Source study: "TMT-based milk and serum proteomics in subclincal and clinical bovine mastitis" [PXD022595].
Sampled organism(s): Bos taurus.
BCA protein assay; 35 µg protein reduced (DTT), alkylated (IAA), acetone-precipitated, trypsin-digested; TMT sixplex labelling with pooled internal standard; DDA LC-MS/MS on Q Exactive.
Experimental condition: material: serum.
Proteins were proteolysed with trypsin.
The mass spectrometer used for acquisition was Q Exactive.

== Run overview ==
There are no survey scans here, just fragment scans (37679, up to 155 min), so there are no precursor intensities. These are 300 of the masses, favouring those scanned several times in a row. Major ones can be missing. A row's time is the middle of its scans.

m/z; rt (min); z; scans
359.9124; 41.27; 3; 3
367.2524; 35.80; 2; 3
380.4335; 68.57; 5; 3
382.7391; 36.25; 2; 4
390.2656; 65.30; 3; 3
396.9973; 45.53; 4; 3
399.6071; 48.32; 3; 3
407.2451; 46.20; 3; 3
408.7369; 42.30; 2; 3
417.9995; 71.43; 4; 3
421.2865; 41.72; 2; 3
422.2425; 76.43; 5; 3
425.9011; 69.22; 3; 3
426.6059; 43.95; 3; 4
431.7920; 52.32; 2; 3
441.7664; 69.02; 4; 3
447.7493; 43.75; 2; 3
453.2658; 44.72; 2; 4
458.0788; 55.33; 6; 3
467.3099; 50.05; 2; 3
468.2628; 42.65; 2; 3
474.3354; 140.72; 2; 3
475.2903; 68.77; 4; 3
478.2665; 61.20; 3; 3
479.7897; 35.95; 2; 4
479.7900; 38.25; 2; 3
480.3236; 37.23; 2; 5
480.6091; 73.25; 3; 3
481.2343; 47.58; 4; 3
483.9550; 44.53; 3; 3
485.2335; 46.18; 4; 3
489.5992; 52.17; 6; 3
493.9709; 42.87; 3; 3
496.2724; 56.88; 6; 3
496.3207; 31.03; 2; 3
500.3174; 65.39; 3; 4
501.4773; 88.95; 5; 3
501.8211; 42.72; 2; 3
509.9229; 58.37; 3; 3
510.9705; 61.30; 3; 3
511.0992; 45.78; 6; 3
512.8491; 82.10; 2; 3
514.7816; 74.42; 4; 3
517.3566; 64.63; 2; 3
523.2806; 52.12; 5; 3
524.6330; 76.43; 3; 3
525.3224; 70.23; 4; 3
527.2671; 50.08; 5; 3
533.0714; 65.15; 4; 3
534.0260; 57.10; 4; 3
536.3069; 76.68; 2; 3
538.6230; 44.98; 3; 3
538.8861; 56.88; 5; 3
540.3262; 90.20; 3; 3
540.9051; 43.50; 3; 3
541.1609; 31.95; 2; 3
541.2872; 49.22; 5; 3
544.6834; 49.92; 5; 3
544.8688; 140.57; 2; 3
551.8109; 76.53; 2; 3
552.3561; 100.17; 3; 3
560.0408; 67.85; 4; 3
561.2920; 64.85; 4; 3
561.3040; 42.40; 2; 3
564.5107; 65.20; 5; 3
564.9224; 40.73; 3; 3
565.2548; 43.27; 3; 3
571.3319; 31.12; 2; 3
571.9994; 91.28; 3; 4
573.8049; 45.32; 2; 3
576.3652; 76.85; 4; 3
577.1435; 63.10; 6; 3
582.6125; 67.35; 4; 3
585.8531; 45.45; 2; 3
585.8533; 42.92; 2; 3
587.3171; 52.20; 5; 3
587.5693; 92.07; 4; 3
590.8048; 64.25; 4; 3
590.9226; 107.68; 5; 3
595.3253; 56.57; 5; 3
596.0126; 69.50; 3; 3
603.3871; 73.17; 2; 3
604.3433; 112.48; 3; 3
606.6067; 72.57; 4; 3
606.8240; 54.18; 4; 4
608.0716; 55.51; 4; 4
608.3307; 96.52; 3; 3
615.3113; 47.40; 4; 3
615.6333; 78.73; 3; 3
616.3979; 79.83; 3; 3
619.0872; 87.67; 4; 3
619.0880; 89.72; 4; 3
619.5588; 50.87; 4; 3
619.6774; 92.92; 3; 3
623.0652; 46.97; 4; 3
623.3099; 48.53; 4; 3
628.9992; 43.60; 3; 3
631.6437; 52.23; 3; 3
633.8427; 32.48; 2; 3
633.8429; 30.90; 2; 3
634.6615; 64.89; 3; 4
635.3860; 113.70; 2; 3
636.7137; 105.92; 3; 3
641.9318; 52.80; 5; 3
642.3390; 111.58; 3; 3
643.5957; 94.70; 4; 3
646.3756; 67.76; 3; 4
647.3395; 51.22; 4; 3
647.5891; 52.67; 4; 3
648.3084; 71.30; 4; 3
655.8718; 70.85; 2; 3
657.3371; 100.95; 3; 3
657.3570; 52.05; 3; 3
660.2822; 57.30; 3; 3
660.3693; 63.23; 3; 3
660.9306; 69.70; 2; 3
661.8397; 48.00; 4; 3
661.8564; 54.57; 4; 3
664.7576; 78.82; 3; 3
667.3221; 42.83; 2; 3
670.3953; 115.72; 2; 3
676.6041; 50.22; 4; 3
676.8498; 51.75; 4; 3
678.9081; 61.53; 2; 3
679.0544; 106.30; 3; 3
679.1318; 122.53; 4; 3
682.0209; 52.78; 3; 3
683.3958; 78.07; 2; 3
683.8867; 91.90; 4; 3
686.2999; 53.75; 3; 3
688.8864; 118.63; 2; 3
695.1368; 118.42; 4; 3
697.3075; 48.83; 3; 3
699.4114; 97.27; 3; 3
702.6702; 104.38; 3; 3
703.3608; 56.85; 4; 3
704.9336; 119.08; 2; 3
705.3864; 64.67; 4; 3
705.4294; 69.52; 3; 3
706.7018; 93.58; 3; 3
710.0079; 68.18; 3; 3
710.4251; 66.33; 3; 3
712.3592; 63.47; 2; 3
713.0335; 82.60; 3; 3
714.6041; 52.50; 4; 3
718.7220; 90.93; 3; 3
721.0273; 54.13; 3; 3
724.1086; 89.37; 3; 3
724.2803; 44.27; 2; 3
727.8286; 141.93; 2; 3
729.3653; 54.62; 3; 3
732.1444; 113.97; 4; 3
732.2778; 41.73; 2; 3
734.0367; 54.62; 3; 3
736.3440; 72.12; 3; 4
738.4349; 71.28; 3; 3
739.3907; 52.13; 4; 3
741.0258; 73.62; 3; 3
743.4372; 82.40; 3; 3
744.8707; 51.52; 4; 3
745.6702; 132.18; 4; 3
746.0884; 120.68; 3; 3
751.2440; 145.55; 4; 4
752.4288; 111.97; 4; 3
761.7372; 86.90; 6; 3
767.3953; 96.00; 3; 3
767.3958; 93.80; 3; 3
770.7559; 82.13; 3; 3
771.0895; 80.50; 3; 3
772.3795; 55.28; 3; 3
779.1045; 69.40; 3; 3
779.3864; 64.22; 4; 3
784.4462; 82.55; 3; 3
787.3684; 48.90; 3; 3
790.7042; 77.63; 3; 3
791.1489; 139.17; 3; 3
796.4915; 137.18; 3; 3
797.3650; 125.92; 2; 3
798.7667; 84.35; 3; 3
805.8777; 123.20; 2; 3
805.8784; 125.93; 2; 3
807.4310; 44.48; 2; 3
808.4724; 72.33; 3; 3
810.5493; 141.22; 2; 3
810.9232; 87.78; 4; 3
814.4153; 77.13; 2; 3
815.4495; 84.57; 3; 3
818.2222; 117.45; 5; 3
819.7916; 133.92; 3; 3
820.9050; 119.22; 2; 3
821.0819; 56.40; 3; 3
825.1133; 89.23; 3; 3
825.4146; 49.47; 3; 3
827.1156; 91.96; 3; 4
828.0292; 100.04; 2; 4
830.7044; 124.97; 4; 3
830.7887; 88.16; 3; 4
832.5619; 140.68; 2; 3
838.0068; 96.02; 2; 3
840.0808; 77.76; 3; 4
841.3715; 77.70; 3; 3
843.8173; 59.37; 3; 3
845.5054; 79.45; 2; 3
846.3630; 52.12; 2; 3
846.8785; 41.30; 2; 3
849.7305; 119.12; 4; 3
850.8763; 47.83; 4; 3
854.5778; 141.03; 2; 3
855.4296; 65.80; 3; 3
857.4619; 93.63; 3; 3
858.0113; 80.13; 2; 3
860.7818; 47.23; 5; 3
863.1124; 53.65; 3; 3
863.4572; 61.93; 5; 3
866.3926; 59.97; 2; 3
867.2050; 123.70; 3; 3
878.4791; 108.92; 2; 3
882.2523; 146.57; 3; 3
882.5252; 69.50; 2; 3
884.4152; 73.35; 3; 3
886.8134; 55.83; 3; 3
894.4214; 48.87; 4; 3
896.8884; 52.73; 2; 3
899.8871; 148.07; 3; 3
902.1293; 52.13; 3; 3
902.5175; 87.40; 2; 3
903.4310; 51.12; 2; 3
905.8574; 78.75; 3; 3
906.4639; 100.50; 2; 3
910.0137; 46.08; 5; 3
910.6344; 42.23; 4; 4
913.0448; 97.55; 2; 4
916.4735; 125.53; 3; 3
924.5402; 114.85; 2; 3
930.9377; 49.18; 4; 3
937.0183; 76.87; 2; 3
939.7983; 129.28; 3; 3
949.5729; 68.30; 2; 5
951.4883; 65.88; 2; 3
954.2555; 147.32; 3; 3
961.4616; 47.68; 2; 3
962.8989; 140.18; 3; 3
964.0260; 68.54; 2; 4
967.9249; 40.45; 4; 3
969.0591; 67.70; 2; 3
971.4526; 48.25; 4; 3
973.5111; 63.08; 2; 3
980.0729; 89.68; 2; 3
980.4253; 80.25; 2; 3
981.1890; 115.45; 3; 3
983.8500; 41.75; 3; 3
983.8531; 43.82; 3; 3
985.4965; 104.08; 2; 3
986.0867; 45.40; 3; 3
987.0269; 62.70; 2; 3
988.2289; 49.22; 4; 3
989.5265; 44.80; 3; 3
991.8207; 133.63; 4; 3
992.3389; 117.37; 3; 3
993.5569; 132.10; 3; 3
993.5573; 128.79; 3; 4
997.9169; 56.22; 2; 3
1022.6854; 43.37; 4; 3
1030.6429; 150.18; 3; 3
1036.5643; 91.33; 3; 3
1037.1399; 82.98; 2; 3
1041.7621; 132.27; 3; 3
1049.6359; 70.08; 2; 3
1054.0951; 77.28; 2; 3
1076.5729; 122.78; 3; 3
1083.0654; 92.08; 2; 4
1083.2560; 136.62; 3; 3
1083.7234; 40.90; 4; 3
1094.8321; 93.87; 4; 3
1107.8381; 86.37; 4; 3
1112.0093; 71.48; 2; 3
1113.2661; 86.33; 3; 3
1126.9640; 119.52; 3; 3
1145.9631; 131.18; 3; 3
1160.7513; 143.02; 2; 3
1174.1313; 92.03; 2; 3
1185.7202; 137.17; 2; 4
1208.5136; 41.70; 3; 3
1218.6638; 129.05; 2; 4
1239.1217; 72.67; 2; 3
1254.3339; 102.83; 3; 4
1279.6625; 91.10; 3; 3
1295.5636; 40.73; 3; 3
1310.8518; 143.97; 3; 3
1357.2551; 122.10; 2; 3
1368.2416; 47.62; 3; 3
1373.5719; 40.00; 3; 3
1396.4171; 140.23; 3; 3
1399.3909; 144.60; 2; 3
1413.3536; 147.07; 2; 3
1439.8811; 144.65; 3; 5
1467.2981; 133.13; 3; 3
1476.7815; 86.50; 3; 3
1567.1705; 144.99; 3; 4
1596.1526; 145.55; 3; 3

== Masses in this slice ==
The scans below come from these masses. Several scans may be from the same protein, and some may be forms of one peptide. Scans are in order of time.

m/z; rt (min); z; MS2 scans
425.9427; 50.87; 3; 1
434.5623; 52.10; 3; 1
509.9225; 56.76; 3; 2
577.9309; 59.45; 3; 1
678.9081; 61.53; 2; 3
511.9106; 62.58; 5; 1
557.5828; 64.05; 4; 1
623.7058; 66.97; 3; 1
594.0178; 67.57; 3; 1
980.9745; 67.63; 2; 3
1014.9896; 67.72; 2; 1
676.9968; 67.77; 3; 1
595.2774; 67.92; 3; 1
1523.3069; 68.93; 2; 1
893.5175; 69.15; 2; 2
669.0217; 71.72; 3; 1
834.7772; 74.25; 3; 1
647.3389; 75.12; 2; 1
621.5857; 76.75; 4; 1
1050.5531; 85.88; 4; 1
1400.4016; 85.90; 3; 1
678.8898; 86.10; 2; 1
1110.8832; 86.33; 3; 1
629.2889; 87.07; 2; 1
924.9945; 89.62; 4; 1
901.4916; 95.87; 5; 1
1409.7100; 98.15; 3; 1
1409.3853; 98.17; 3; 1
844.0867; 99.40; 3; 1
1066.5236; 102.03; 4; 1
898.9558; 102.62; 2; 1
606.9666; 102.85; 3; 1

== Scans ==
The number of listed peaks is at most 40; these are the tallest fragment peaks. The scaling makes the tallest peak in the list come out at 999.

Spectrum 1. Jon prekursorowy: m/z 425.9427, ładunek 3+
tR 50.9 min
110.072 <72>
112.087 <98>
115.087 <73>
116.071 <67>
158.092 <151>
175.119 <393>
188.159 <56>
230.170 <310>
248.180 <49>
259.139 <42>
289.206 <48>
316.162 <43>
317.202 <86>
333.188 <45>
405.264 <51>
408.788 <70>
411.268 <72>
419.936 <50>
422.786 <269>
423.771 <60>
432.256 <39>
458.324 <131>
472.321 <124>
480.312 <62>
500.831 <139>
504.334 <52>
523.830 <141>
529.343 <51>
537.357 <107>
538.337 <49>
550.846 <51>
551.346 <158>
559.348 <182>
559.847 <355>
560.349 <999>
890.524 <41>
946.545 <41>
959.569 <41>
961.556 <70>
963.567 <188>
Likeliest peptide: (tmt)-SLGK(tmt)VGTR
Posterior probability: 0.99
Also possible: n/a
Assignments:
175.119 y(1)
230.170 cleaved tag
422.786 b(4)++
158.092 y(1)-NH3
500.831 b(6)++
472.321 b(5)++
112.087 imm. R-NH3
317.202 b(1)
480.312 y(7)++
423.771 y(6)++
419.936 precursor-H2O+++
289.206 a(1)
333.188 y(3)
316.162 y(3)-NH3
259.139 y(2)-NH3
432.256 y(4)

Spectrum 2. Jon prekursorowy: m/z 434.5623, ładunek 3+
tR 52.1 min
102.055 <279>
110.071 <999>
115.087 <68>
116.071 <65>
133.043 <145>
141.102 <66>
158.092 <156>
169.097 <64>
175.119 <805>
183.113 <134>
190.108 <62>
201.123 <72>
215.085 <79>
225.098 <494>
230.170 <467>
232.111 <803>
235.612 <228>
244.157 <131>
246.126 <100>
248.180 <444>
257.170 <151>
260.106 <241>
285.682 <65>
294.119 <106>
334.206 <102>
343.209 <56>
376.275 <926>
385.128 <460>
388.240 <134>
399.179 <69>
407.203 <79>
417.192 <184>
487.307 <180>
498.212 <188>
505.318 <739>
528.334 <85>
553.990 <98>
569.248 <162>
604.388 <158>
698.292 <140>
Likeliest peptide: SHC(cam)IAEVEK(tmt)
Posterior probability: 0.99
Also possible: n/a
Assignments:
110.071 imm. H
376.275 y(1)
505.318 y(2)
225.098 b(2)
230.170 cleaved tag
385.128 b(3)
102.055 imm. E
498.212 b(4)
487.307 y(2)-H2O
569.248 b(5)
604.388 y(3)
133.043 imm. C(cam)
698.292 b(6)
244.157 y(2)-H2O++

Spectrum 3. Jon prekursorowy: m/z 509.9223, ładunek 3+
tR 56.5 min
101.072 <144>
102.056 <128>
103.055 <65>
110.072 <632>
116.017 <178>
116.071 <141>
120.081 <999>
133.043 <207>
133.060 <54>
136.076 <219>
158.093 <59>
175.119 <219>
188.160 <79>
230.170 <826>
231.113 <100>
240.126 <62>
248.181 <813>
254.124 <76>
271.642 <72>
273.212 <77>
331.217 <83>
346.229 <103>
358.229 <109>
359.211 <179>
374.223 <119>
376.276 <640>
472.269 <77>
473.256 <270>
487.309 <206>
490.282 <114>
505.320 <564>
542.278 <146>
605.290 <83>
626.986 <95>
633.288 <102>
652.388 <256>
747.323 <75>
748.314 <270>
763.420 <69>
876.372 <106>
Likeliest peptide: (tmt)-QN(deam)C(cam)DQFEK(tmt)
Posterior probability: 0.80
Also possible: (tmt)-Q(deam)NC(cam)DQFEK(tmt) (prob. 0.20)
The peaks do not settle the modification site.
Assignments (best match):
120.081 imm. F
230.170 cleaved tag
376.276 y(1)
505.320 y(2)
748.314 b(4)
473.256 b(2)
652.388 y(3)
133.043 imm. C(cam)
487.309 y(2)-H2O
101.072 imm. Q
102.056 imm. E
358.229 b(1)
876.372 b(5)
633.288 b(3)
605.290 a(3)
763.420 y(4)-NH3

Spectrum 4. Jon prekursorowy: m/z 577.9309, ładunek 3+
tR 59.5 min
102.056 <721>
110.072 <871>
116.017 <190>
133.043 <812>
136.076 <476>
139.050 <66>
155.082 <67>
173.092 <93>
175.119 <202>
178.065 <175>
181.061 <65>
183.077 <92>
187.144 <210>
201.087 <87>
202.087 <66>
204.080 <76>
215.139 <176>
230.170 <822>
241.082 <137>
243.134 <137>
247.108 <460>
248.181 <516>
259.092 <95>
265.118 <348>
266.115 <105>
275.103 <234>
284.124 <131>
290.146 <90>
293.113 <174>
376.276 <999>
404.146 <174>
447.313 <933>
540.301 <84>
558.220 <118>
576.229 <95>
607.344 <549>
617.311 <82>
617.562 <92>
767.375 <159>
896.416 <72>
Likeliest peptide: EYEATLEEC(cam)C(cam)AK(tmt)
Posterior probability: 0.99
Also possible: n/a
Assignments:
376.276 y(1)
447.313 y(2)
230.170 cleaved tag
133.043 imm. C(cam)
102.056 a(1)
607.344 y(3)
136.076 imm. Y
265.118 a(2)
275.103 b(2)-H2O
187.144 int. TL-CO
215.139 int. TL
293.113 b(2)
404.146 b(3)-H2O
767.375 y(4)
243.134 int. LE
241.082 int. EE-H2O
576.229 b(5)-H2O
259.092 int. EE
173.092 int. AT
183.077 int. EA-H2O
201.087 int. EA
896.416 y(5)
155.082 int. AT-H2O

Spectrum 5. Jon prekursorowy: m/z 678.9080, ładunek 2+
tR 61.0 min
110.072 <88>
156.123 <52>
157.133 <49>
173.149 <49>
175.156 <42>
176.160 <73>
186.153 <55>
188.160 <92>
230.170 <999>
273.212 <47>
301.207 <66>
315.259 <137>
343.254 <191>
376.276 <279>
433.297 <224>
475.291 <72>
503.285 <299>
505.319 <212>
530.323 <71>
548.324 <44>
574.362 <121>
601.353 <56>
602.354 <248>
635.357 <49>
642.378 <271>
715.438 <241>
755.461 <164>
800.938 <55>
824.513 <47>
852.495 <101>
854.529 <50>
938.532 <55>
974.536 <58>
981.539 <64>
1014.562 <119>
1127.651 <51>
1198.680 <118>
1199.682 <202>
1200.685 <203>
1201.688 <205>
Likeliest peptide: (tmt)-LC(cam)VLHEK(tmt)
Posterior probability: 0.99
Also possible: n/a
Assignments:
230.170 cleaved tag
503.285 b(2)
376.276 y(1)
642.378 y(3)
602.354 b(3)
715.438 b(4)
505.319 y(2)
343.254 b(1)
755.461 y(4)
315.259 a(1)
574.362 a(3)
1014.562 y(6)
852.495 b(5)
110.072 imm. H
475.291 a(2)
981.539 b(6)
854.529 y(5)

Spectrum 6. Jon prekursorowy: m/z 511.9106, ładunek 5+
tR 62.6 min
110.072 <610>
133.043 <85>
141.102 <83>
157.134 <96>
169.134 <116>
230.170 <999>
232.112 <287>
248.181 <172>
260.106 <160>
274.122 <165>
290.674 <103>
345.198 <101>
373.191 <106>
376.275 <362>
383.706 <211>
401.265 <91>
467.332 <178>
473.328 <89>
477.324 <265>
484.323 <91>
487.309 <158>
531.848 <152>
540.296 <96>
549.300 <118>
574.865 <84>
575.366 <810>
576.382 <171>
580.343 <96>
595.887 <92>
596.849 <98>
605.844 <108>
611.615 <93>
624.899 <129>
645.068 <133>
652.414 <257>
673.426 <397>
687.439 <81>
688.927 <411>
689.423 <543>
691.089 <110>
Likeliest peptide: LC(cam)VLHEK(tmt)TPVSEK(tmt)VTK(tmt)
Posterior probability: 0.99
Also possible: n/a
Assignments:
230.170 cleaved tag
575.366 y(6)++
110.072 imm. H
673.426 y(8)++
376.275 y(1)
232.112 int. C(cam)V-CO
477.324 y(2)
467.332 y(4)++
274.122 b(2)
260.106 int. C(cam)V
487.309 int. EK(tmt)
531.848 y(5)++
645.068 y(11)+++
624.899 y(7)++
605.844 b(8)++
373.191 b(3)
345.198 a(3)
133.043 imm. C(cam)

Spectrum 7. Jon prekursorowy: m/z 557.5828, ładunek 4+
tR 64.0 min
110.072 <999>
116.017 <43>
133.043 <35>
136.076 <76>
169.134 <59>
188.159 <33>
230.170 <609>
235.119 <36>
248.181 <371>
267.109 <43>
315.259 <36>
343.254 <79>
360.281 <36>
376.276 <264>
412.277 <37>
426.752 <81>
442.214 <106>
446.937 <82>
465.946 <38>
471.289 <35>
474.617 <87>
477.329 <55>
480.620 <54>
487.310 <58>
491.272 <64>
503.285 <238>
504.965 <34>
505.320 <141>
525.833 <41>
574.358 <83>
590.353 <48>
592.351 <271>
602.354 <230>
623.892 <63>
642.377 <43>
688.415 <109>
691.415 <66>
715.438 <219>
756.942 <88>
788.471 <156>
Compared with scan 5, the neutral mass is about 870.50 Da heavier. The peaks in common include that scan's b(1), b(2), b(3), b(4), y(1) and y(2).
Likeliest peptide: (tmt)-LC(cam)VLHEK(tmt)TPVSEK(tmt)
Posterior probability: 0.99
Also possible: n/a
Assignments:
110.072 imm. H
230.170 cleaved tag
592.351 y(3)
376.276 y(1)
503.285 b(2)
602.354 b(3)
715.438 b(4)
788.471 y(5)
505.320 y(2)
688.415 y(8)++
756.942 y(9)++
574.358 a(3)
446.937 b(7)+++
426.752 b(5)++
343.254 b(1)
691.415 y(4)
491.272 b(6)++
623.892 y(7)++
487.310 y(2)-H2O
480.620 b(8)+++
267.109 int. HE
315.259 a(1)
133.043 imm. C(cam)
504.965 y(9)+++

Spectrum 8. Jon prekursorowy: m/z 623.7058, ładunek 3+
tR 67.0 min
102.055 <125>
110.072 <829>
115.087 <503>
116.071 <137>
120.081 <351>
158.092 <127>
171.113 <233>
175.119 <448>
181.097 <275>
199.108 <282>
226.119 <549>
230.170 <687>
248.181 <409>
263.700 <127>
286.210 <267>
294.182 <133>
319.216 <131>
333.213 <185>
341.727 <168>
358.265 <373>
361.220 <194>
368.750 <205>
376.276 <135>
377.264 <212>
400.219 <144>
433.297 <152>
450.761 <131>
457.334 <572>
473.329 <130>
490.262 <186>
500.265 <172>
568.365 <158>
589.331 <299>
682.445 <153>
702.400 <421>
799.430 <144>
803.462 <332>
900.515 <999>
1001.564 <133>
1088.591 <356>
Likeliest peptide: (tmt)-KVPQVSTPTLVEVSR
Posterior probability: 0.80
Also possible: K(tmt)VPQVSTPTLVEVSR (prob. 0.20)
The peaks do not settle the modification site.
Assignments (best match):
900.515 y(8)
230.170 cleaved tag
457.334 b(2)
226.119 int. PQ
175.119 y(1)
358.265 b(1)
1088.591 y(10)
803.462 y(7)
589.331 y(5)
199.108 int. TP
181.097 int. TP-H2O
171.113 int. TP-CO
361.220 y(3)
490.262 y(4)
333.213 b(4)-NH3++
341.727 b(4)++
682.445 b(4)
1001.564 y(9)
450.761 y(8)++
158.092 y(1)-NH3
102.055 imm. E

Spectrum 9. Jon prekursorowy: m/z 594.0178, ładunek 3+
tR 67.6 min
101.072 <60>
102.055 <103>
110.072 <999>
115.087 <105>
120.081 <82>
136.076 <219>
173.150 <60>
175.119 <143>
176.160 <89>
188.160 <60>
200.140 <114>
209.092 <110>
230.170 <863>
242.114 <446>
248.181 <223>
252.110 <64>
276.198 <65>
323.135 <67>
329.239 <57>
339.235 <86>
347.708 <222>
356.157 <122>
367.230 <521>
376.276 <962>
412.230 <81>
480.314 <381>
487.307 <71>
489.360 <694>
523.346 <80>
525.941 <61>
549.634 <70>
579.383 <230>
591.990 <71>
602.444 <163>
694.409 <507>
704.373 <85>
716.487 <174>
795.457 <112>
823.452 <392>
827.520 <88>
Likeliest peptide: (tmt)-HLVDEP(ox)QNLIK(tmt)
Posterior probability: 0.75
Also possible: other (prob. 0.25)
Assignments:
110.072 imm. H
376.276 y(1)
230.170 cleaved tag
489.360 y(2)
367.230 b(1)
694.409 b(4)
242.114 int. P(ox)Q
823.452 b(5)
480.314 b(2)
579.383 b(3)
347.708 b(4)++
716.487 y(4)
602.444 y(3)
356.157 int. P(ox)QN
795.457 a(5)
102.055 imm. E
827.520 y(5)-NH3
339.235 a(1)
412.230 b(5)++
101.072 imm. Q

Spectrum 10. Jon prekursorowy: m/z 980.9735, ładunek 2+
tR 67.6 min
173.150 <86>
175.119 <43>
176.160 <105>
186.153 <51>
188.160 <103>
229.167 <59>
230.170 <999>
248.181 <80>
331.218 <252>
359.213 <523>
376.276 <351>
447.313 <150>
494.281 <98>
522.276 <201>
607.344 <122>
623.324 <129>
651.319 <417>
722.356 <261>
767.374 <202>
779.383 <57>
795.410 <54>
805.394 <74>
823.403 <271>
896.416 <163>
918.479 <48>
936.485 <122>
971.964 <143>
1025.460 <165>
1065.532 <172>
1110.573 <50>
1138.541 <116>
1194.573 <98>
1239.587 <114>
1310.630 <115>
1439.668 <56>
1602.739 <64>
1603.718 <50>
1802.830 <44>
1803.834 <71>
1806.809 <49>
Relative to scan 4, this peptide measures about 229.16 Da heavier. Shared peaks include that scan's y(1), y(2), y(3), y(4) and y(5). Moved by the same mass: that scan's b(2) to 522.276.
Likeliest peptide: (tmt)-EYEATLEEC(cam)C(cam)AK(tmt)
Posterior probability: 0.99
Also possible: n/a
Assignments:
230.170 cleaved tag
359.213 b(1)
651.319 b(3)
376.276 y(1)
823.403 b(5)
722.356 b(4)
331.218 a(1)
767.374 y(4)
522.276 b(2)
1065.532 b(7)
1025.460 y(6)
896.416 y(5)
447.313 y(2)
971.964 precursor-H2O++
623.324 a(3)
936.485 b(6)
607.344 y(3)
1138.541 y(7)
1310.630 y(9)
1239.587 y(8)
494.281 a(2)
1194.573 b(8)
805.394 b(5)-H2O
1602.739 y(11)
1439.668 y(10)
795.410 a(5)
918.479 b(6)-H2O

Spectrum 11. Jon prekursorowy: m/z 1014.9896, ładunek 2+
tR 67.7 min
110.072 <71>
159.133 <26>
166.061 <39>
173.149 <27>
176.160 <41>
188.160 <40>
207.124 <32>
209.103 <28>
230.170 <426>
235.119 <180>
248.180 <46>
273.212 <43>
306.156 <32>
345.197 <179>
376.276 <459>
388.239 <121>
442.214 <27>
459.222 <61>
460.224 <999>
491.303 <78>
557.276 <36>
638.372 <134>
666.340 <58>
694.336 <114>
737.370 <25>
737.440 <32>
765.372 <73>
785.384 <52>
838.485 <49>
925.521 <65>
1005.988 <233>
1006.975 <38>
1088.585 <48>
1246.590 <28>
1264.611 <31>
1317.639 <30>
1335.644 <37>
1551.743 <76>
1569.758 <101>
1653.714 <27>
Likeliest peptide: no reliable match

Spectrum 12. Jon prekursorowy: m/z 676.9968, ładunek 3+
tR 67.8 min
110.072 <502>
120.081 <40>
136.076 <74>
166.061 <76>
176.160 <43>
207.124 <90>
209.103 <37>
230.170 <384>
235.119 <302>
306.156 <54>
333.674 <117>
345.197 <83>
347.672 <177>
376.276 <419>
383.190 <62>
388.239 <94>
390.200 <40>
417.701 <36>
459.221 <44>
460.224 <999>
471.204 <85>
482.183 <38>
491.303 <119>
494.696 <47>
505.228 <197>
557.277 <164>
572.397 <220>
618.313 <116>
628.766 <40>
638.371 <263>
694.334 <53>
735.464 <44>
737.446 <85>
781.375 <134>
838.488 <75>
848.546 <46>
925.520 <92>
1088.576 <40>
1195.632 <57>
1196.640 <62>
Likeliest peptide: no confident match

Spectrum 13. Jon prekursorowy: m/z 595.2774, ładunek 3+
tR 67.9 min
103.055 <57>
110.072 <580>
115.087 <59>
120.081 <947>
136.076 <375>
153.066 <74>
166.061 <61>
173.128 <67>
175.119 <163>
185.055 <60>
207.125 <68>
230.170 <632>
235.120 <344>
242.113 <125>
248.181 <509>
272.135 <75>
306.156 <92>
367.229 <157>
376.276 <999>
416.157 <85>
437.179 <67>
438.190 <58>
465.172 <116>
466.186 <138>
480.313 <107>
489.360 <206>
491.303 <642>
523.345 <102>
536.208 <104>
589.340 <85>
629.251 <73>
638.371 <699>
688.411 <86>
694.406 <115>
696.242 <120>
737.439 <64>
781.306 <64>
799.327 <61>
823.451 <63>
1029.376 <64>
Likeliest peptide: DDPHAC(cam)YSTVFDK(tmt)
Posterior probability: 0.99
Also possible: n/a
Assignments:
376.276 y(1)
120.081 imm. F
638.371 y(3)
491.303 y(2)
230.170 cleaved tag
110.072 imm. H
136.076 imm. Y
235.120 int. PH
466.186 int. PHAC(cam)
696.242 b(6)
465.172 b(4)
536.208 b(5)
306.156 int. PHA
629.251 int. PHAC(cam)Y
207.125 int. PH-CO
437.179 a(4)
737.439 y(4)
1029.376 b(9)-H2O

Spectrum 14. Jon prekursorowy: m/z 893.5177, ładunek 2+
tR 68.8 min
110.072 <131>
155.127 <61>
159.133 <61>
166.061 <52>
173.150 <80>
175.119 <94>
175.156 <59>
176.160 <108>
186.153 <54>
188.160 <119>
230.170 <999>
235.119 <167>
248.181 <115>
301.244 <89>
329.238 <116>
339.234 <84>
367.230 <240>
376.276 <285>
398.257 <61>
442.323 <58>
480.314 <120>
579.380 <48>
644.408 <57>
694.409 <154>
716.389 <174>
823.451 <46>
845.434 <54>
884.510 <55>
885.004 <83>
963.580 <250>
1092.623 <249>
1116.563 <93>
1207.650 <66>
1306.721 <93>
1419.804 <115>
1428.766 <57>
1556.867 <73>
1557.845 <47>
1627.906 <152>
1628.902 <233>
Likeliest peptide: (tmt)-HLVDEPQNLIK(tmt) with a sodium ion in place of a proton (+21.982 Da); the site is not settled
Posterior probability: 0.90
Also possible: n/a
Assignments:
230.170 cleaved tag
376.276 y(1)
1092.623 y(7)
367.230 b(1)
694.409 b(4)
110.072 imm. H
480.314 b(2)
1419.804 y(10)
1306.721 y(9)
339.234 a(1)
885.004 precursor-NH3++
1207.650 y(8)
884.510 precursor-H2O++
845.434 b(5)
579.380 b(3)

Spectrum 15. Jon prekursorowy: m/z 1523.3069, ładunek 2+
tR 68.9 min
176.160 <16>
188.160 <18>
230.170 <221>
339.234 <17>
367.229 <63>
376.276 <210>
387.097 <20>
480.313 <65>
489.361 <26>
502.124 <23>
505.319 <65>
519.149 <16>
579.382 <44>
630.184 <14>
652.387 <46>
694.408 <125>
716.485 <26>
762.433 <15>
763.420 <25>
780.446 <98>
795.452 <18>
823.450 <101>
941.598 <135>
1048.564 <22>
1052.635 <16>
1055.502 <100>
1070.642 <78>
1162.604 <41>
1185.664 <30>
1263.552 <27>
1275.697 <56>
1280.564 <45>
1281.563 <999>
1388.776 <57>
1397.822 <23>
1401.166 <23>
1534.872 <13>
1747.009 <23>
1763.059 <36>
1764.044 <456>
Likeliest peptide: (tmt)-HLVDEPQNLIK(tmt)QN(deam)C(cam)DQFEK(tmt) with an M+2 precursor
Posterior probability: 0.65
Also possible: (tmt)-HLVDEPQNLIK(tmt)Q(deam)NC(cam)DQFEK(tmt) with an M+2 precursor (prob. 0.10); (tmt)-HLVDEPQNLIK(tmt)QNC(cam)DQFEK(tmt) with an M+3 precursor (prob. 0.10)
A deamidated peptide is hard to tell from a heavier isotope of the unmodified one.
Assignments (best match):
1281.563 y(8)-NH3
230.170 cleaved tag
376.276 y(1)
694.408 b(4)
823.450 b(5)
1055.502 y(6)
780.446 y(4)
505.319 y(2)
480.313 b(2)
367.229 b(1)
1388.776 b(10)
1275.697 b(9)
652.387 y(3)
579.382 b(3)
1162.604 b(8)
763.420 y(4)-NH3
1048.564 b(7)
795.452 a(5)
339.234 a(1)
519.149 int. QN(deam)C(cam)D
762.433 y(4)-H2O

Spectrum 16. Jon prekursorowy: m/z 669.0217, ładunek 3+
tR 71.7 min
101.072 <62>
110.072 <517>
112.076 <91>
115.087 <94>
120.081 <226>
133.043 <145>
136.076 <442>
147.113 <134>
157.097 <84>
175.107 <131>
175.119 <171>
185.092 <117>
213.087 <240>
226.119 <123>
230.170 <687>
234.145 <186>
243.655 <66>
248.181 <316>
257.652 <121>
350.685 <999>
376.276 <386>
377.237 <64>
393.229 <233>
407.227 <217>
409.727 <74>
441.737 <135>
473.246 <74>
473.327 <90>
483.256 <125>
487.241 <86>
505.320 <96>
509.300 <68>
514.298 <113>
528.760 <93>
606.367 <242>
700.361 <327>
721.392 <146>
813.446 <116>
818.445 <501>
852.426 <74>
Likeliest peptide: (tmt)-FHADIC(cam)TLPDTEK(tmt)
Posterior probability: 0.99
Also possible: n/a
Assignments:
350.685 b(4)++
230.170 cleaved tag
110.072 imm. H
818.445 y(5)
376.276 y(1)
700.361 b(4)
606.367 y(3)
213.087 int. PD
120.081 imm. F
407.227 b(5)++
721.392 y(4)
133.043 imm. C(cam)
257.652 b(2)++
185.092 int. PD-CO
813.446 b(5)
514.298 b(2)
505.320 y(2)
528.760 b(7)-H2O++
487.241 b(6)++
409.727 y(5)++
377.237 b(1)

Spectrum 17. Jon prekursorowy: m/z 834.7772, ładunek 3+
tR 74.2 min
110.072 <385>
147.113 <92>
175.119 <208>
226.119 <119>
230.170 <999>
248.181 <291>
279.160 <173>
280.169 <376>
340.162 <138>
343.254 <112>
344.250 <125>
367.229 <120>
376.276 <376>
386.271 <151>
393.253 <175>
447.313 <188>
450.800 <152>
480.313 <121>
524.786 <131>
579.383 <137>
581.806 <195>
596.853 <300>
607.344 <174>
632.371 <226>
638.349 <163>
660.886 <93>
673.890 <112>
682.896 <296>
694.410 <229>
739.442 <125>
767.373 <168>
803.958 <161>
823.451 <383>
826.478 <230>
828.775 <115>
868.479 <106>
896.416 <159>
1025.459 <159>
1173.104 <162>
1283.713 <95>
Relative to scan 10, the neutral mass is about 541.38 Da heavier. Shared peaks include scan 10's y(1), y(2), y(3), y(4), y(5) and y(6).
Likeliest peptide: (tmt)-LAK(tmt)EYEATLEEC(cam)C(cam)AK(tmt)
Posterior probability: 0.99
Also possible: n/a
Assignments:
230.170 cleaved tag
376.276 y(1)
596.853 b(6)++
682.896 b(8)++
632.371 b(7)++
447.313 y(2)
607.344 y(3)
767.373 y(4)
803.958 b(10)++
1025.459 y(6)
896.416 y(5)
450.800 b(4)++
739.442 b(9)++
828.775 precursor-H2O+++
343.254 b(1)
673.890 b(8)-H2O++
868.479 b(11)++

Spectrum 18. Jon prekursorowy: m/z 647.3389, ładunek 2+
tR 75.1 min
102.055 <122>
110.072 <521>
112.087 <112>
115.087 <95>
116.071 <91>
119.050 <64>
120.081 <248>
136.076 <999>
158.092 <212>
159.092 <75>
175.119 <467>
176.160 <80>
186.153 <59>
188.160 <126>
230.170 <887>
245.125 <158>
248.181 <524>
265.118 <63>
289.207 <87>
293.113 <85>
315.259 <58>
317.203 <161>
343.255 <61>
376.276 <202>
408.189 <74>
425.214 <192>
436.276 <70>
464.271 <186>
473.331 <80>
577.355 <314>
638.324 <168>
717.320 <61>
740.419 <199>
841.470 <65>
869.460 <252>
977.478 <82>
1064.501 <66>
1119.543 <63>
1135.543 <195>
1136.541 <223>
Likeliest peptide: (tmt)-SFLYEYSR
Posterior probability: 0.99
Also possible: n/a
Assignments:
136.076 imm. Y
230.170 cleaved tag
175.119 y(1)
577.355 b(3)
869.460 b(5)
120.081 imm. F
158.092 y(1)-NH3
740.419 b(4)
425.214 y(3)
464.271 b(2)
317.203 b(1)
245.125 y(2)-NH3
102.055 imm. E
112.087 imm. R-NH3
289.207 a(1)
293.113 int. YE
977.478 y(7)
408.189 y(3)-NH3
436.276 a(2)
841.470 a(5)
265.118 int. YE-CO
717.320 y(5)

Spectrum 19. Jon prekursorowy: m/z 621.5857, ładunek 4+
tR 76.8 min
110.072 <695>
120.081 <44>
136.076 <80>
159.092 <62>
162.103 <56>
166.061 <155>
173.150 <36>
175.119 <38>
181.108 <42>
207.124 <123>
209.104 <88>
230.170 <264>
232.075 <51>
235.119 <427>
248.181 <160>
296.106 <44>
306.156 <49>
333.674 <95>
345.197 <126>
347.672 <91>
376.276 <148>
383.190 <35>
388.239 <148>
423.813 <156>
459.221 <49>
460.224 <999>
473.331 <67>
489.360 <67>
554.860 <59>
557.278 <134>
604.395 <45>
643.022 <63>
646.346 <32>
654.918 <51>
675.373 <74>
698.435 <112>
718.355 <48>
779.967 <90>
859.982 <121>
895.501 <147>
Likeliest peptide: (tmt)-DDPHAC(cam)YSTVFDK(tmt)LK(tmt)
Posterior probability: 0.99
Also possible: n/a
Assignments:
460.224 b(2)
110.072 imm. H
235.119 int. PH
230.170 cleaved tag
423.813 y(3)++
376.276 y(1)
895.501 y(11)++
557.278 b(3)
345.197 b(1)
207.124 int. PH-CO
859.982 y(10)++
698.435 y(8)++
347.672 b(4)++
779.967 y(9)++
209.104 int. HA
136.076 imm. Y
675.373 y(13)+++
489.360 y(2)
643.022 y(12)+++
554.860 y(5)++
232.075 int. AC(cam)
654.918 y(7)++
306.156 int. PHA
604.395 y(6)++
120.081 imm. F
181.108 int. HA-CO
383.190 b(5)++

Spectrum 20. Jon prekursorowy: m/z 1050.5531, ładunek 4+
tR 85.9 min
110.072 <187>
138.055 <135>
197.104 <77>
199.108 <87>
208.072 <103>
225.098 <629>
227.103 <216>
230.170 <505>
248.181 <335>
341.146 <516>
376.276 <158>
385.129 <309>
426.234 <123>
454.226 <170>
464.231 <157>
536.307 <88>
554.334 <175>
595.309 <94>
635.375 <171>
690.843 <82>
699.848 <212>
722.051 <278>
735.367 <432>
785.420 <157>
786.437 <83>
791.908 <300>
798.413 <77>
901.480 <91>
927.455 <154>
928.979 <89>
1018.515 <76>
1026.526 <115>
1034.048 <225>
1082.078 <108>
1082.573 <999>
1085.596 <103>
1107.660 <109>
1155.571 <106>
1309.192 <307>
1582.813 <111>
Relative to scan 2, this peptide measures about 2897.52 Da heavier. The peaks in common include scan 2's b(2), b(3) and y(1).
Likeliest peptide: SHC(cam)IAEVEK(tmt)DAIPENLPPLTADFAEDK(tmt)DVC(cam)K(tmt)
Posterior probability: 0.90
Also possible: n/a
Assignments:
1082.573 y(15)++
225.098 b(2)
341.146 int. PEN
230.170 cleaved tag
735.367 b(11)++
385.129 b(3)
1309.192 y(19)++
791.908 b(12)++
722.051 y(15)+++
1034.048 y(14)++
227.103 int. PE
699.848 b(10)++
110.072 imm. H
554.334 y(5)++
635.375 y(3)
376.276 y(1)
785.420 y(9)++
1582.813 b(12)
1107.660 y(5)
595.309 int. PPLTAD
928.979 y(12)++
536.307 y(2)
199.108 int. PE-CO
690.843 b(10)-H2O++
197.104 a(2)
1018.515 b(16)++

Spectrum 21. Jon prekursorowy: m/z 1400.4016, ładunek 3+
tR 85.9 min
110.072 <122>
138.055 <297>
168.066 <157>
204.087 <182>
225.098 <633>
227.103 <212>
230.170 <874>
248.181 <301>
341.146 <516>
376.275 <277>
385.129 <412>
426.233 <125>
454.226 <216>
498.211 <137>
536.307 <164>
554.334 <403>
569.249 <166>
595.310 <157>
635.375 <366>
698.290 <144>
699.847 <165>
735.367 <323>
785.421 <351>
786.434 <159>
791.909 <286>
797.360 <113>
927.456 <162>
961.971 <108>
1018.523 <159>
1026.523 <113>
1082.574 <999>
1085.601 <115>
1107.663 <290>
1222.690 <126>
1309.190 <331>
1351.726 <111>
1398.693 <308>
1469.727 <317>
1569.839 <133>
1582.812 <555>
The same neutral mass as scan 20, in a different charge state and at about the same time. Shared peaks include that scan's y(1), y(2), y(3), y(5), y(5)++, y(9)++, y(15)++ and y(19)++.
Likeliest peptide: SHC(cam)IAEVEK(tmt)DAIPENLPPLTADFAEDK(tmt)DVC(cam)K(tmt)
Posterior probability: 0.99
Also possible: n/a
Assignments:
1082.574 y(15)++
230.170 cleaved tag
225.098 b(2)
1582.812 b(12)
341.146 int. PEN
385.129 b(3)
554.334 y(5)++
635.375 y(3)
785.421 y(9)++
1309.190 y(19)++
735.367 b(11)++
1469.727 b(11)
1398.693 b(10)
1107.663 y(5)
791.909 b(12)++
376.275 y(1)
227.103 int. PE
569.249 b(5)
699.847 b(10)++
536.307 y(2)
1018.523 b(16)++
595.310 int. PPLTAD
698.290 b(6)
498.211 b(4)
1569.839 y(9)
1222.690 y(6)
110.072 imm. H
797.360 b(7)
1351.726 y(7)
961.971 b(15)++

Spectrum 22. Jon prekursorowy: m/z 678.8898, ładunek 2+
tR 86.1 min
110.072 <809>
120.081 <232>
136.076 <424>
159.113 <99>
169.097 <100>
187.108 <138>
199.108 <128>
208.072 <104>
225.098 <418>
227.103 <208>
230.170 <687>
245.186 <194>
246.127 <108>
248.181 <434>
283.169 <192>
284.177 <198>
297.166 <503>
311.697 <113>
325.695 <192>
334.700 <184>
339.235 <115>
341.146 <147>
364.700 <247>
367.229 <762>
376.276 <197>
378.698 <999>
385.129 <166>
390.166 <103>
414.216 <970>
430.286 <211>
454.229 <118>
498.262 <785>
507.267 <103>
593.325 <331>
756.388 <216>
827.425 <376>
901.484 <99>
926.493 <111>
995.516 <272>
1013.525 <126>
Likeliest peptide: (tmt)-HPEYAVSVLL
Posterior probability: 0.99
Also possible: n/a
Assignments:
414.216 b(5)++
110.072 imm. H
498.262 b(7)-H2O++
367.229 b(1)
230.170 cleaved tag
136.076 imm. Y
827.425 b(5)
593.325 b(3)
995.516 b(7)-H2O
756.388 b(4)
227.103 int. PE
245.186 y(2)
187.108 int. VS
199.108 int. PE-CO
1013.525 b(7)
339.235 a(1)
926.493 b(6)
390.166 int. PEY
507.267 b(7)++
169.097 int. VS-H2O
159.113 int. VS-CO

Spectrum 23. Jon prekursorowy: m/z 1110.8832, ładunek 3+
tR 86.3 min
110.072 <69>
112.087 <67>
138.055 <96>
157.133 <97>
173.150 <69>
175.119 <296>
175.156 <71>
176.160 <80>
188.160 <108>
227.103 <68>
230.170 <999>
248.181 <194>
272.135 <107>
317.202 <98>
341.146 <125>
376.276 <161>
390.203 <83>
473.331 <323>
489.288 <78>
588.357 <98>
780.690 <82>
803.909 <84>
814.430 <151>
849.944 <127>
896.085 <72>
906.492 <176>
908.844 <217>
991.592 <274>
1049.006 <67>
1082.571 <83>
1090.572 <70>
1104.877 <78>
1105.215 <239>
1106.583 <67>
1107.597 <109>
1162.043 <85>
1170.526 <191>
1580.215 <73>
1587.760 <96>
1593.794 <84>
Likeliest peptide: (tmt)-C(cam)C(cam)TK(tmt)PESERMPC(cam)TEDYLSLILNR
Posterior probability: 0.90
Also possible: n/a
Assignments:
230.170 cleaved tag
175.119 y(1)
991.592 y(8)
1105.215 precursor-NH3+++
1170.526 b(15)++
272.135 y(2)-NH3
1162.043 y(19)++
1593.794 y(13)
803.909 b(9)++
390.203 b(1)
1104.877 precursor-H2O+++
1049.006 y(17)++
112.087 imm. R-NH3

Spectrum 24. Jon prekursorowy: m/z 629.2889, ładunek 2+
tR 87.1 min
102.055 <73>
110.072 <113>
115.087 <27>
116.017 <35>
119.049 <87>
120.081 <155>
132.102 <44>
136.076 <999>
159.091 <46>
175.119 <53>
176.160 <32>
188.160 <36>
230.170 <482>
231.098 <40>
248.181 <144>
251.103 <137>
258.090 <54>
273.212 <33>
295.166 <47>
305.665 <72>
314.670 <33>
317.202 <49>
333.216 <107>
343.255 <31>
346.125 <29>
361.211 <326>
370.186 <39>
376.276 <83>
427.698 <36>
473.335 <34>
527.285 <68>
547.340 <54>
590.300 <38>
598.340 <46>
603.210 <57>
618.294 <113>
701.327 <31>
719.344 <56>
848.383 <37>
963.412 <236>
Likeliest peptide: (tmt)-MPC(cam)TEDYL
Posterior probability: 0.99
Also possible: n/a
Assignments:
136.076 imm. Y
230.170 cleaved tag
361.211 b(1)
963.412 b(6)
618.294 b(3)
333.216 a(1)
102.055 imm. E
603.210 int. PC(cam)TED
719.344 b(4)
258.090 int. PC(cam)
295.166 y(2)
132.102 y(1)
231.098 int. TE
590.300 a(3)
848.383 b(5)
701.327 b(4)-H2O
346.125 int. TED

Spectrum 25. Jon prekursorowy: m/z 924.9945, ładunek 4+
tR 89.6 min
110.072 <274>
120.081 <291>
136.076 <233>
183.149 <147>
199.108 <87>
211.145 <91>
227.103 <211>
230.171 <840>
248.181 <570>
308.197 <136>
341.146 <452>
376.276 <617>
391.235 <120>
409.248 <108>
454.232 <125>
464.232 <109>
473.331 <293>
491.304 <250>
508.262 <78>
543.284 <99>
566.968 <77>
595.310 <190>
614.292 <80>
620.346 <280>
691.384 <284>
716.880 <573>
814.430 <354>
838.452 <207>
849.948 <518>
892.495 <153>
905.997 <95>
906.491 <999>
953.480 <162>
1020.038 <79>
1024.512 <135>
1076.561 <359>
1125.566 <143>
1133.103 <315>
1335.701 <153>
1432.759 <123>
Likeliest peptide: (tmt)-SHC(cam)IAEVEK(tmt)DAIPENLPPLTADFAEDK(tmt)
Posterior probability: 0.99
Also possible: n/a
Assignments:
906.491 b(12)++
230.171 cleaved tag
376.276 y(1)
716.880 y(11)++
849.948 b(11)++
341.146 int. PEN
1076.561 b(15)++
814.430 b(10)++
1133.103 b(16)++
120.081 imm. F
691.384 y(4)
620.346 y(3)
110.072 imm. H
491.304 y(2)
227.103 int. PE
838.452 y(5)
595.310 int. PPLTAD
953.480 y(6)
1335.701 y(10)
183.149 int. IP-CO
1125.566 y(8)
308.197 int. LPP
1024.512 y(7)
454.232 int. IPEN
1432.759 y(11)
464.232 b(6)++
409.248 int. PPLT
543.284 b(10)+++
211.145 int. IP
199.108 int. PE-CO
614.292 b(3)
566.968 b(11)+++

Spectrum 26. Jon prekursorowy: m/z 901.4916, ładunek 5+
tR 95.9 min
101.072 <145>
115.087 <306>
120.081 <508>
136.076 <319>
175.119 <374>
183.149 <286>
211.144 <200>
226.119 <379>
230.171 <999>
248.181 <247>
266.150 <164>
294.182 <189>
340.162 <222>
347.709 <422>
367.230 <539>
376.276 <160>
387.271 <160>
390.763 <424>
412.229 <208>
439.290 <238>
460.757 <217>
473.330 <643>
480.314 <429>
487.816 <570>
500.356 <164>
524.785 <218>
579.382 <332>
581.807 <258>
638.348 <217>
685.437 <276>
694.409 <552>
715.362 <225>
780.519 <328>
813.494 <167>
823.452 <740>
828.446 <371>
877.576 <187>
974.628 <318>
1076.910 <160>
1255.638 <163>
Relative to scan 14, the neutral mass is about 2717.40 Da heavier. Shared peaks include scan 14's b(1), b(2), b(3) and b(4).
Likeliest peptide: (tmt)-HLVDEPQNLIK(tmt)QNC(cam)DQFEK(tmt)LGEYGFQNALIVR
Posterior probability: 0.90
Also possible: n/a
Assignments:
230.171 cleaved tag
823.452 b(5)
694.409 b(4)
367.230 b(1)
120.081 imm. F
480.314 b(2)
347.709 b(4)++
226.119 int. PQ
175.119 y(1)
579.382 b(3)
136.076 imm. Y
685.437 y(6)
581.807 b(8)++
340.162 int. PQN
524.785 b(7)++
638.348 b(9)++
460.757 b(6)++
412.229 b(5)++
813.494 y(7)
500.356 y(4)
1076.910 y(23)+++
387.271 y(3)
101.072 imm. Q
Probably mixed in: (tmt)-WSPDLPVC(cam)APITC(cam)PPPPIPK(tmt) (3+), giving y(1) 376.276, y(2) 473.330, b(4) 715.362, y(5) 780.519, b(5) 828.446, y(6) 877.576, y(7) 974.628, b(9) 1255.638

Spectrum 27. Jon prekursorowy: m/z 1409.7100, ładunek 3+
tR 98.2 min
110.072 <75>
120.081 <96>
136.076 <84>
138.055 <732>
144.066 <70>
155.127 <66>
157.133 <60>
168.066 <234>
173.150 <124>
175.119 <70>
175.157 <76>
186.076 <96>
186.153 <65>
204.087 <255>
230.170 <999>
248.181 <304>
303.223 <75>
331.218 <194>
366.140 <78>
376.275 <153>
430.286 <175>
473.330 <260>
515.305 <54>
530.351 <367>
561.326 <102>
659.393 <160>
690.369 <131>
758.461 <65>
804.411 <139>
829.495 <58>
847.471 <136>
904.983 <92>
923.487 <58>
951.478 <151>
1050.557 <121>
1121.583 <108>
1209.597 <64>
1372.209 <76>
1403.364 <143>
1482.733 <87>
Likeliest peptide: (tmt)-TVMENFVAFVDK(tmt)C(cam)C(cam)AADDK(tmt)EAC(cam)FAVEGPK(tmt) with an M+2 precursor
Posterior probability: 0.99
Also possible: n/a
Assignments:
230.170 cleaved tag
530.351 y(3)
473.330 y(2)
331.218 b(1)
430.286 b(2)
659.393 y(4)
376.275 y(1)
951.478 b(6)
1403.364 precursor-NH3+++
804.411 b(5)
847.471 y(11)++
690.369 b(4)
1050.557 b(7)
1121.583 b(8)
561.326 b(3)
120.081 imm. F
904.983 y(12)++
303.223 a(1)
758.461 y(5)
923.487 a(6)
829.495 y(6)

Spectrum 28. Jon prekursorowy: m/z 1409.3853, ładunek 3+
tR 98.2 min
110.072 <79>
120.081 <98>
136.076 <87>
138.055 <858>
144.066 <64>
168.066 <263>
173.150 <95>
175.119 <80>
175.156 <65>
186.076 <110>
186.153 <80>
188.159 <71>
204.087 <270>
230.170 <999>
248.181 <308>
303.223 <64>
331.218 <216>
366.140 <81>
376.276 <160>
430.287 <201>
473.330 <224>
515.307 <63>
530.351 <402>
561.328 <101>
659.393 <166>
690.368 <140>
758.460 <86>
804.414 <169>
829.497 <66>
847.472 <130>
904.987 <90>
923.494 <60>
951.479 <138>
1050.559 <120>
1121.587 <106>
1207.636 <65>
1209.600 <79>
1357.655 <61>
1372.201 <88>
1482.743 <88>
Likeliest peptide: (tmt)-TVMENFVAFVDK(tmt)C(cam)C(cam)AADDK(tmt)EAC(cam)FAVEGPK(tmt) with an M+1 precursor
Posterior probability: 0.99
Also possible: n/a
Assignments:
230.170 cleaved tag
530.351 y(3)
473.330 y(2)
331.218 b(1)
430.287 b(2)
804.414 b(5)
659.393 y(4)
376.276 y(1)
690.368 b(4)
951.479 b(6)
847.472 y(11)++
1050.559 b(7)
1121.587 b(8)
561.328 b(3)
120.081 imm. F
904.987 y(12)++
1372.201 y(18)++
1482.743 b(11)
758.460 y(5)
829.497 y(6)
1207.636 y(9)
303.223 a(1)

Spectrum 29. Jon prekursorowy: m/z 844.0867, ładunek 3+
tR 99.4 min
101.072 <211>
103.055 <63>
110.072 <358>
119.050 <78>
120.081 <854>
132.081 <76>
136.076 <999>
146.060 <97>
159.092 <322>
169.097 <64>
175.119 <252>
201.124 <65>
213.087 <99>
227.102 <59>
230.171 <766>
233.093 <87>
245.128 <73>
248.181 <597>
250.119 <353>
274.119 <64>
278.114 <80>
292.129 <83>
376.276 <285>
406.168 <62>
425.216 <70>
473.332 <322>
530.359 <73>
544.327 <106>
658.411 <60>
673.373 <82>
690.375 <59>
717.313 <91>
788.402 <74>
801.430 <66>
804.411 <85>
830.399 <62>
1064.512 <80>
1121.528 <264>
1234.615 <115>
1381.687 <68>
Compared with scan 18, this peptide measures about 1236.58 Da heavier. Recurring here: scan 18's y(1), y(3) and y(5).
Likeliest peptide: NYQEAK(tmt)DAFLGSFLYEYSR
Posterior probability: 0.99
Also possible: n/a
Assignments:
136.076 imm. Y
120.081 imm. F
230.171 cleaved tag
250.119 a(2)
1121.528 y(9)
175.119 y(1)
101.072 imm. Q
1234.615 y(10)
544.327 int. AK(tmt)D
717.313 y(5)
292.129 int. YQ
673.373 int. EAK(tmt)D
278.114 b(2)
1064.512 y(8)
245.128 y(2)-NH3
425.216 y(3)
1381.687 y(11)
406.168 b(3)
830.399 y(6)

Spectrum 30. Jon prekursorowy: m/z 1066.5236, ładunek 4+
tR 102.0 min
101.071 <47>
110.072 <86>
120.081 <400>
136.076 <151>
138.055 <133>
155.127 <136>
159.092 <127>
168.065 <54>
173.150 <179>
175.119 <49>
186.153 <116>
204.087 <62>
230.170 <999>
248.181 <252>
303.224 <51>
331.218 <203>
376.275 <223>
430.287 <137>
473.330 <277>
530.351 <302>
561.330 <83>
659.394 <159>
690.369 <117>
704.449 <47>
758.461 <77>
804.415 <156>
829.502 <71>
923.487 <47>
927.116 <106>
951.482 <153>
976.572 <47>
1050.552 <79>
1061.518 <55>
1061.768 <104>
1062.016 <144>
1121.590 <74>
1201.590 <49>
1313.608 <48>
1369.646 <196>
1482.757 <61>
Likeliest peptide: (tmt)-TVMENFVAFVDK(tmt)C(cam)C(cam)AADDK(tmt)EAC(cam)FAVEGPK(tmt) plus a calcium ion in place of two protons (+37.947 Da), site not determined
Posterior probability: 0.90
Also possible: n/a
Assignments:
230.170 cleaved tag
120.081 imm. F
530.351 y(3)
473.330 y(2)
376.275 y(1)
331.218 b(1)
659.394 y(4)
804.415 b(5)
951.482 b(6)
1062.016 precursor-H2O++++
430.287 b(2)
690.369 b(4)
561.330 b(3)
1050.552 b(7)
758.461 y(5)
1121.590 b(8)
829.502 y(6)
1482.757 b(11)
303.224 a(1)
976.572 y(7)
923.487 a(6)

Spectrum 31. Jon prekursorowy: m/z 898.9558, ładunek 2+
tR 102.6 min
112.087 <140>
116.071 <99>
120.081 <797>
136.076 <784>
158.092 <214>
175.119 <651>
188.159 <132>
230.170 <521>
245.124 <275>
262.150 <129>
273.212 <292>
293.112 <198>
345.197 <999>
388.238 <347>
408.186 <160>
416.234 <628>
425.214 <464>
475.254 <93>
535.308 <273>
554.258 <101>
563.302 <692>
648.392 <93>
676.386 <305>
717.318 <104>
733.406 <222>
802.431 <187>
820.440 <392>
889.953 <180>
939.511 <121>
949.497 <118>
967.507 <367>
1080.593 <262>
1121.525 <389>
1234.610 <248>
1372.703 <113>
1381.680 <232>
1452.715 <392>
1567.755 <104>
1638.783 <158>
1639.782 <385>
Against scan 18, this peptide measures about 503.23 Da heavier. Shared peaks include that scan's y(1), y(3) and y(5). Moved by the same mass: scan 18's b(1) to 820.440 (b(6) here), b(2) to 967.507 (b(7) here), b(3) to 1080.593 (b(8) here), b(5) to 1372.703 (b(10) here).
Likeliest peptide: (tmt)-DAFLGSFLYEYSR
Posterior probability: 0.99
Also possible: n/a
Assignments:
345.197 b(1)
120.081 imm. F
136.076 imm. Y
563.302 b(3)
175.119 y(1)
416.234 b(2)
230.170 cleaved tag
425.214 y(3)
820.440 b(6)
1452.715 y(12)
1121.525 y(9)
967.507 b(7)
388.238 a(2)
676.386 b(4)
245.124 y(2)-NH3
535.308 a(3)
1080.593 b(8)
1234.610 y(10)
1381.680 y(11)
733.406 b(5)
158.092 y(1)-NH3
293.112 int. YE
802.431 b(6)-H2O
889.953 precursor-H2O++
408.186 y(3)-NH3
112.087 imm. R-NH3
262.150 y(2)
939.511 a(7)
949.497 b(7)-H2O
1372.703 b(10)
717.318 y(5)
554.258 y(4)
648.392 a(4)

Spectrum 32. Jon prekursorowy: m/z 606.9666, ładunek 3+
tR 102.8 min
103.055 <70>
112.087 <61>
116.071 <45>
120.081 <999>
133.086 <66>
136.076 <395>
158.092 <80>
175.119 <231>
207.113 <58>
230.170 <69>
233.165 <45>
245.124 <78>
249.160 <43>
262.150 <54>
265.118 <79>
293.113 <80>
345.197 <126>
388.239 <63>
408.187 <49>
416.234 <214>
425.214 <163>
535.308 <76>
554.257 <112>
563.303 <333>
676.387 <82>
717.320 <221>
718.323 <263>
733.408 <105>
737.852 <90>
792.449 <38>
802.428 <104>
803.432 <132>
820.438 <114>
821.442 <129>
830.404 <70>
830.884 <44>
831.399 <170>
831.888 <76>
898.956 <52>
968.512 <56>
Likeliest peptide: no peptide assigned

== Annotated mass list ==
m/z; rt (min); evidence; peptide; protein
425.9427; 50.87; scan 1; (tmt)-SLGK(tmt)VGTR; ALB
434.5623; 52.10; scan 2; SHC(cam)IAEVEK(tmt); ALB
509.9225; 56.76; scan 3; (tmt)-QN(deam)C(cam)DQFEK(tmt) (site uncertain); ALB
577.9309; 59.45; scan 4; EYEATLEEC(cam)C(cam)AK(tmt); ALB
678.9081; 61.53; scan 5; (tmt)-LC(cam)VLHEK(tmt); ALB
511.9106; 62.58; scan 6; LC(cam)VLHEK(tmt)TPVSEK(tmt)VTK(tmt); ALB
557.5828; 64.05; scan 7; (tmt)-LC(cam)VLHEK(tmt)TPVSEK(tmt); ALB
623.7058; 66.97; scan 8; (tmt)-KVPQVSTPTLVEVSR (site uncertain); ALB
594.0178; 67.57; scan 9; (tmt)-HLVDEP(ox)QNLIK(tmt) (uncertain); ALB, if the peptide is right
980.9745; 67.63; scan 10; (tmt)-EYEATLEEC(cam)C(cam)AK(tmt); ALB
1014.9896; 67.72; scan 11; unassigned; -
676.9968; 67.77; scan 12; unassigned; -
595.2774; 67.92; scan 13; DDPHAC(cam)YSTVFDK(tmt); ALB
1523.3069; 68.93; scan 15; (tmt)-HLVDEPQNLIK(tmt)QN(deam)C(cam)DQFEK(tmt) with an M+2 precursor (uncertain); ALB
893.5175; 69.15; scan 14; (tmt)-HLVDEPQNLIK(tmt) and a sodium ion in place of a proton (+21.982 Da), position not fixed by the fragments; ALB
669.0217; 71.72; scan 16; (tmt)-FHADIC(cam)TLPDTEK(tmt); ALB
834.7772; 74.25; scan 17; (tmt)-LAK(tmt)EYEATLEEC(cam)C(cam)AK(tmt); ALB
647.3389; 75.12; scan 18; (tmt)-SFLYEYSR; ALB
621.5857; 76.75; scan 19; (tmt)-DDPHAC(cam)YSTVFDK(tmt)LK(tmt); ALB
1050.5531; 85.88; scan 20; SHC(cam)IAEVEK(tmt)DAIPENLPPLTADFAEDK(tmt)DVC(cam)K(tmt); ALB
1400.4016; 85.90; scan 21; SHC(cam)IAEVEK(tmt)DAIPENLPPLTADFAEDK(tmt)DVC(cam)K(tmt); ALB
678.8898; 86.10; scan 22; (tmt)-HPEYAVSVLL; ALB
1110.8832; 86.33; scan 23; (tmt)-C(cam)C(cam)TK(tmt)PESERMPC(cam)TEDYLSLILNR; ALB
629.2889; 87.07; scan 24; (tmt)-MPC(cam)TEDYL; ALB
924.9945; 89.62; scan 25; (tmt)-SHC(cam)IAEVEK(tmt)DAIPENLPPLTADFAEDK(tmt); ALB
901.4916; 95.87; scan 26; (tmt)-HLVDEPQNLIK(tmt)QNC(cam)DQFEK(tmt)LGEYGFQNALIVR; ALB
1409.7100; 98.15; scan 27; (tmt)-TVMENFVAFVDK(tmt)C(cam)C(cam)AADDK(tmt)EAC(cam)FAVEGPK(tmt) with an M+2 precursor; ALB
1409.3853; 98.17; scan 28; (tmt)-TVMENFVAFVDK(tmt)C(cam)C(cam)AADDK(tmt)EAC(cam)FAVEGPK(tmt) with an M+1 precursor; ALB
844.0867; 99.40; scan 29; NYQEAK(tmt)DAFLGSFLYEYSR; ALB
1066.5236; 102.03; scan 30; (tmt)-TVMENFVAFVDK(tmt)C(cam)C(cam)AADDK(tmt)EAC(cam)FAVEGPK(tmt) with a calcium ion in place of two protons (+37.947 Da) (unlocalised); ALB
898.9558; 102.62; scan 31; (tmt)-DAFLGSFLYEYSR; ALB
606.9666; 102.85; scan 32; unassigned; -

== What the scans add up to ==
- Scans 1, 2, 3, 4, 5, 6, 7, 8, 10, 13, 14, 15, 16, 17, 18, 19, 20, 21, 22, 23, 24, 25, 26, 27, 28, 29, 30 and 31: 24 peptides of Albumin (ALB, P02769). These scans cover residues 310-359, 361-370, 372-433, 437-498, 532-544 and 569-597 of its 607 residues. Scan 9 may belong here too.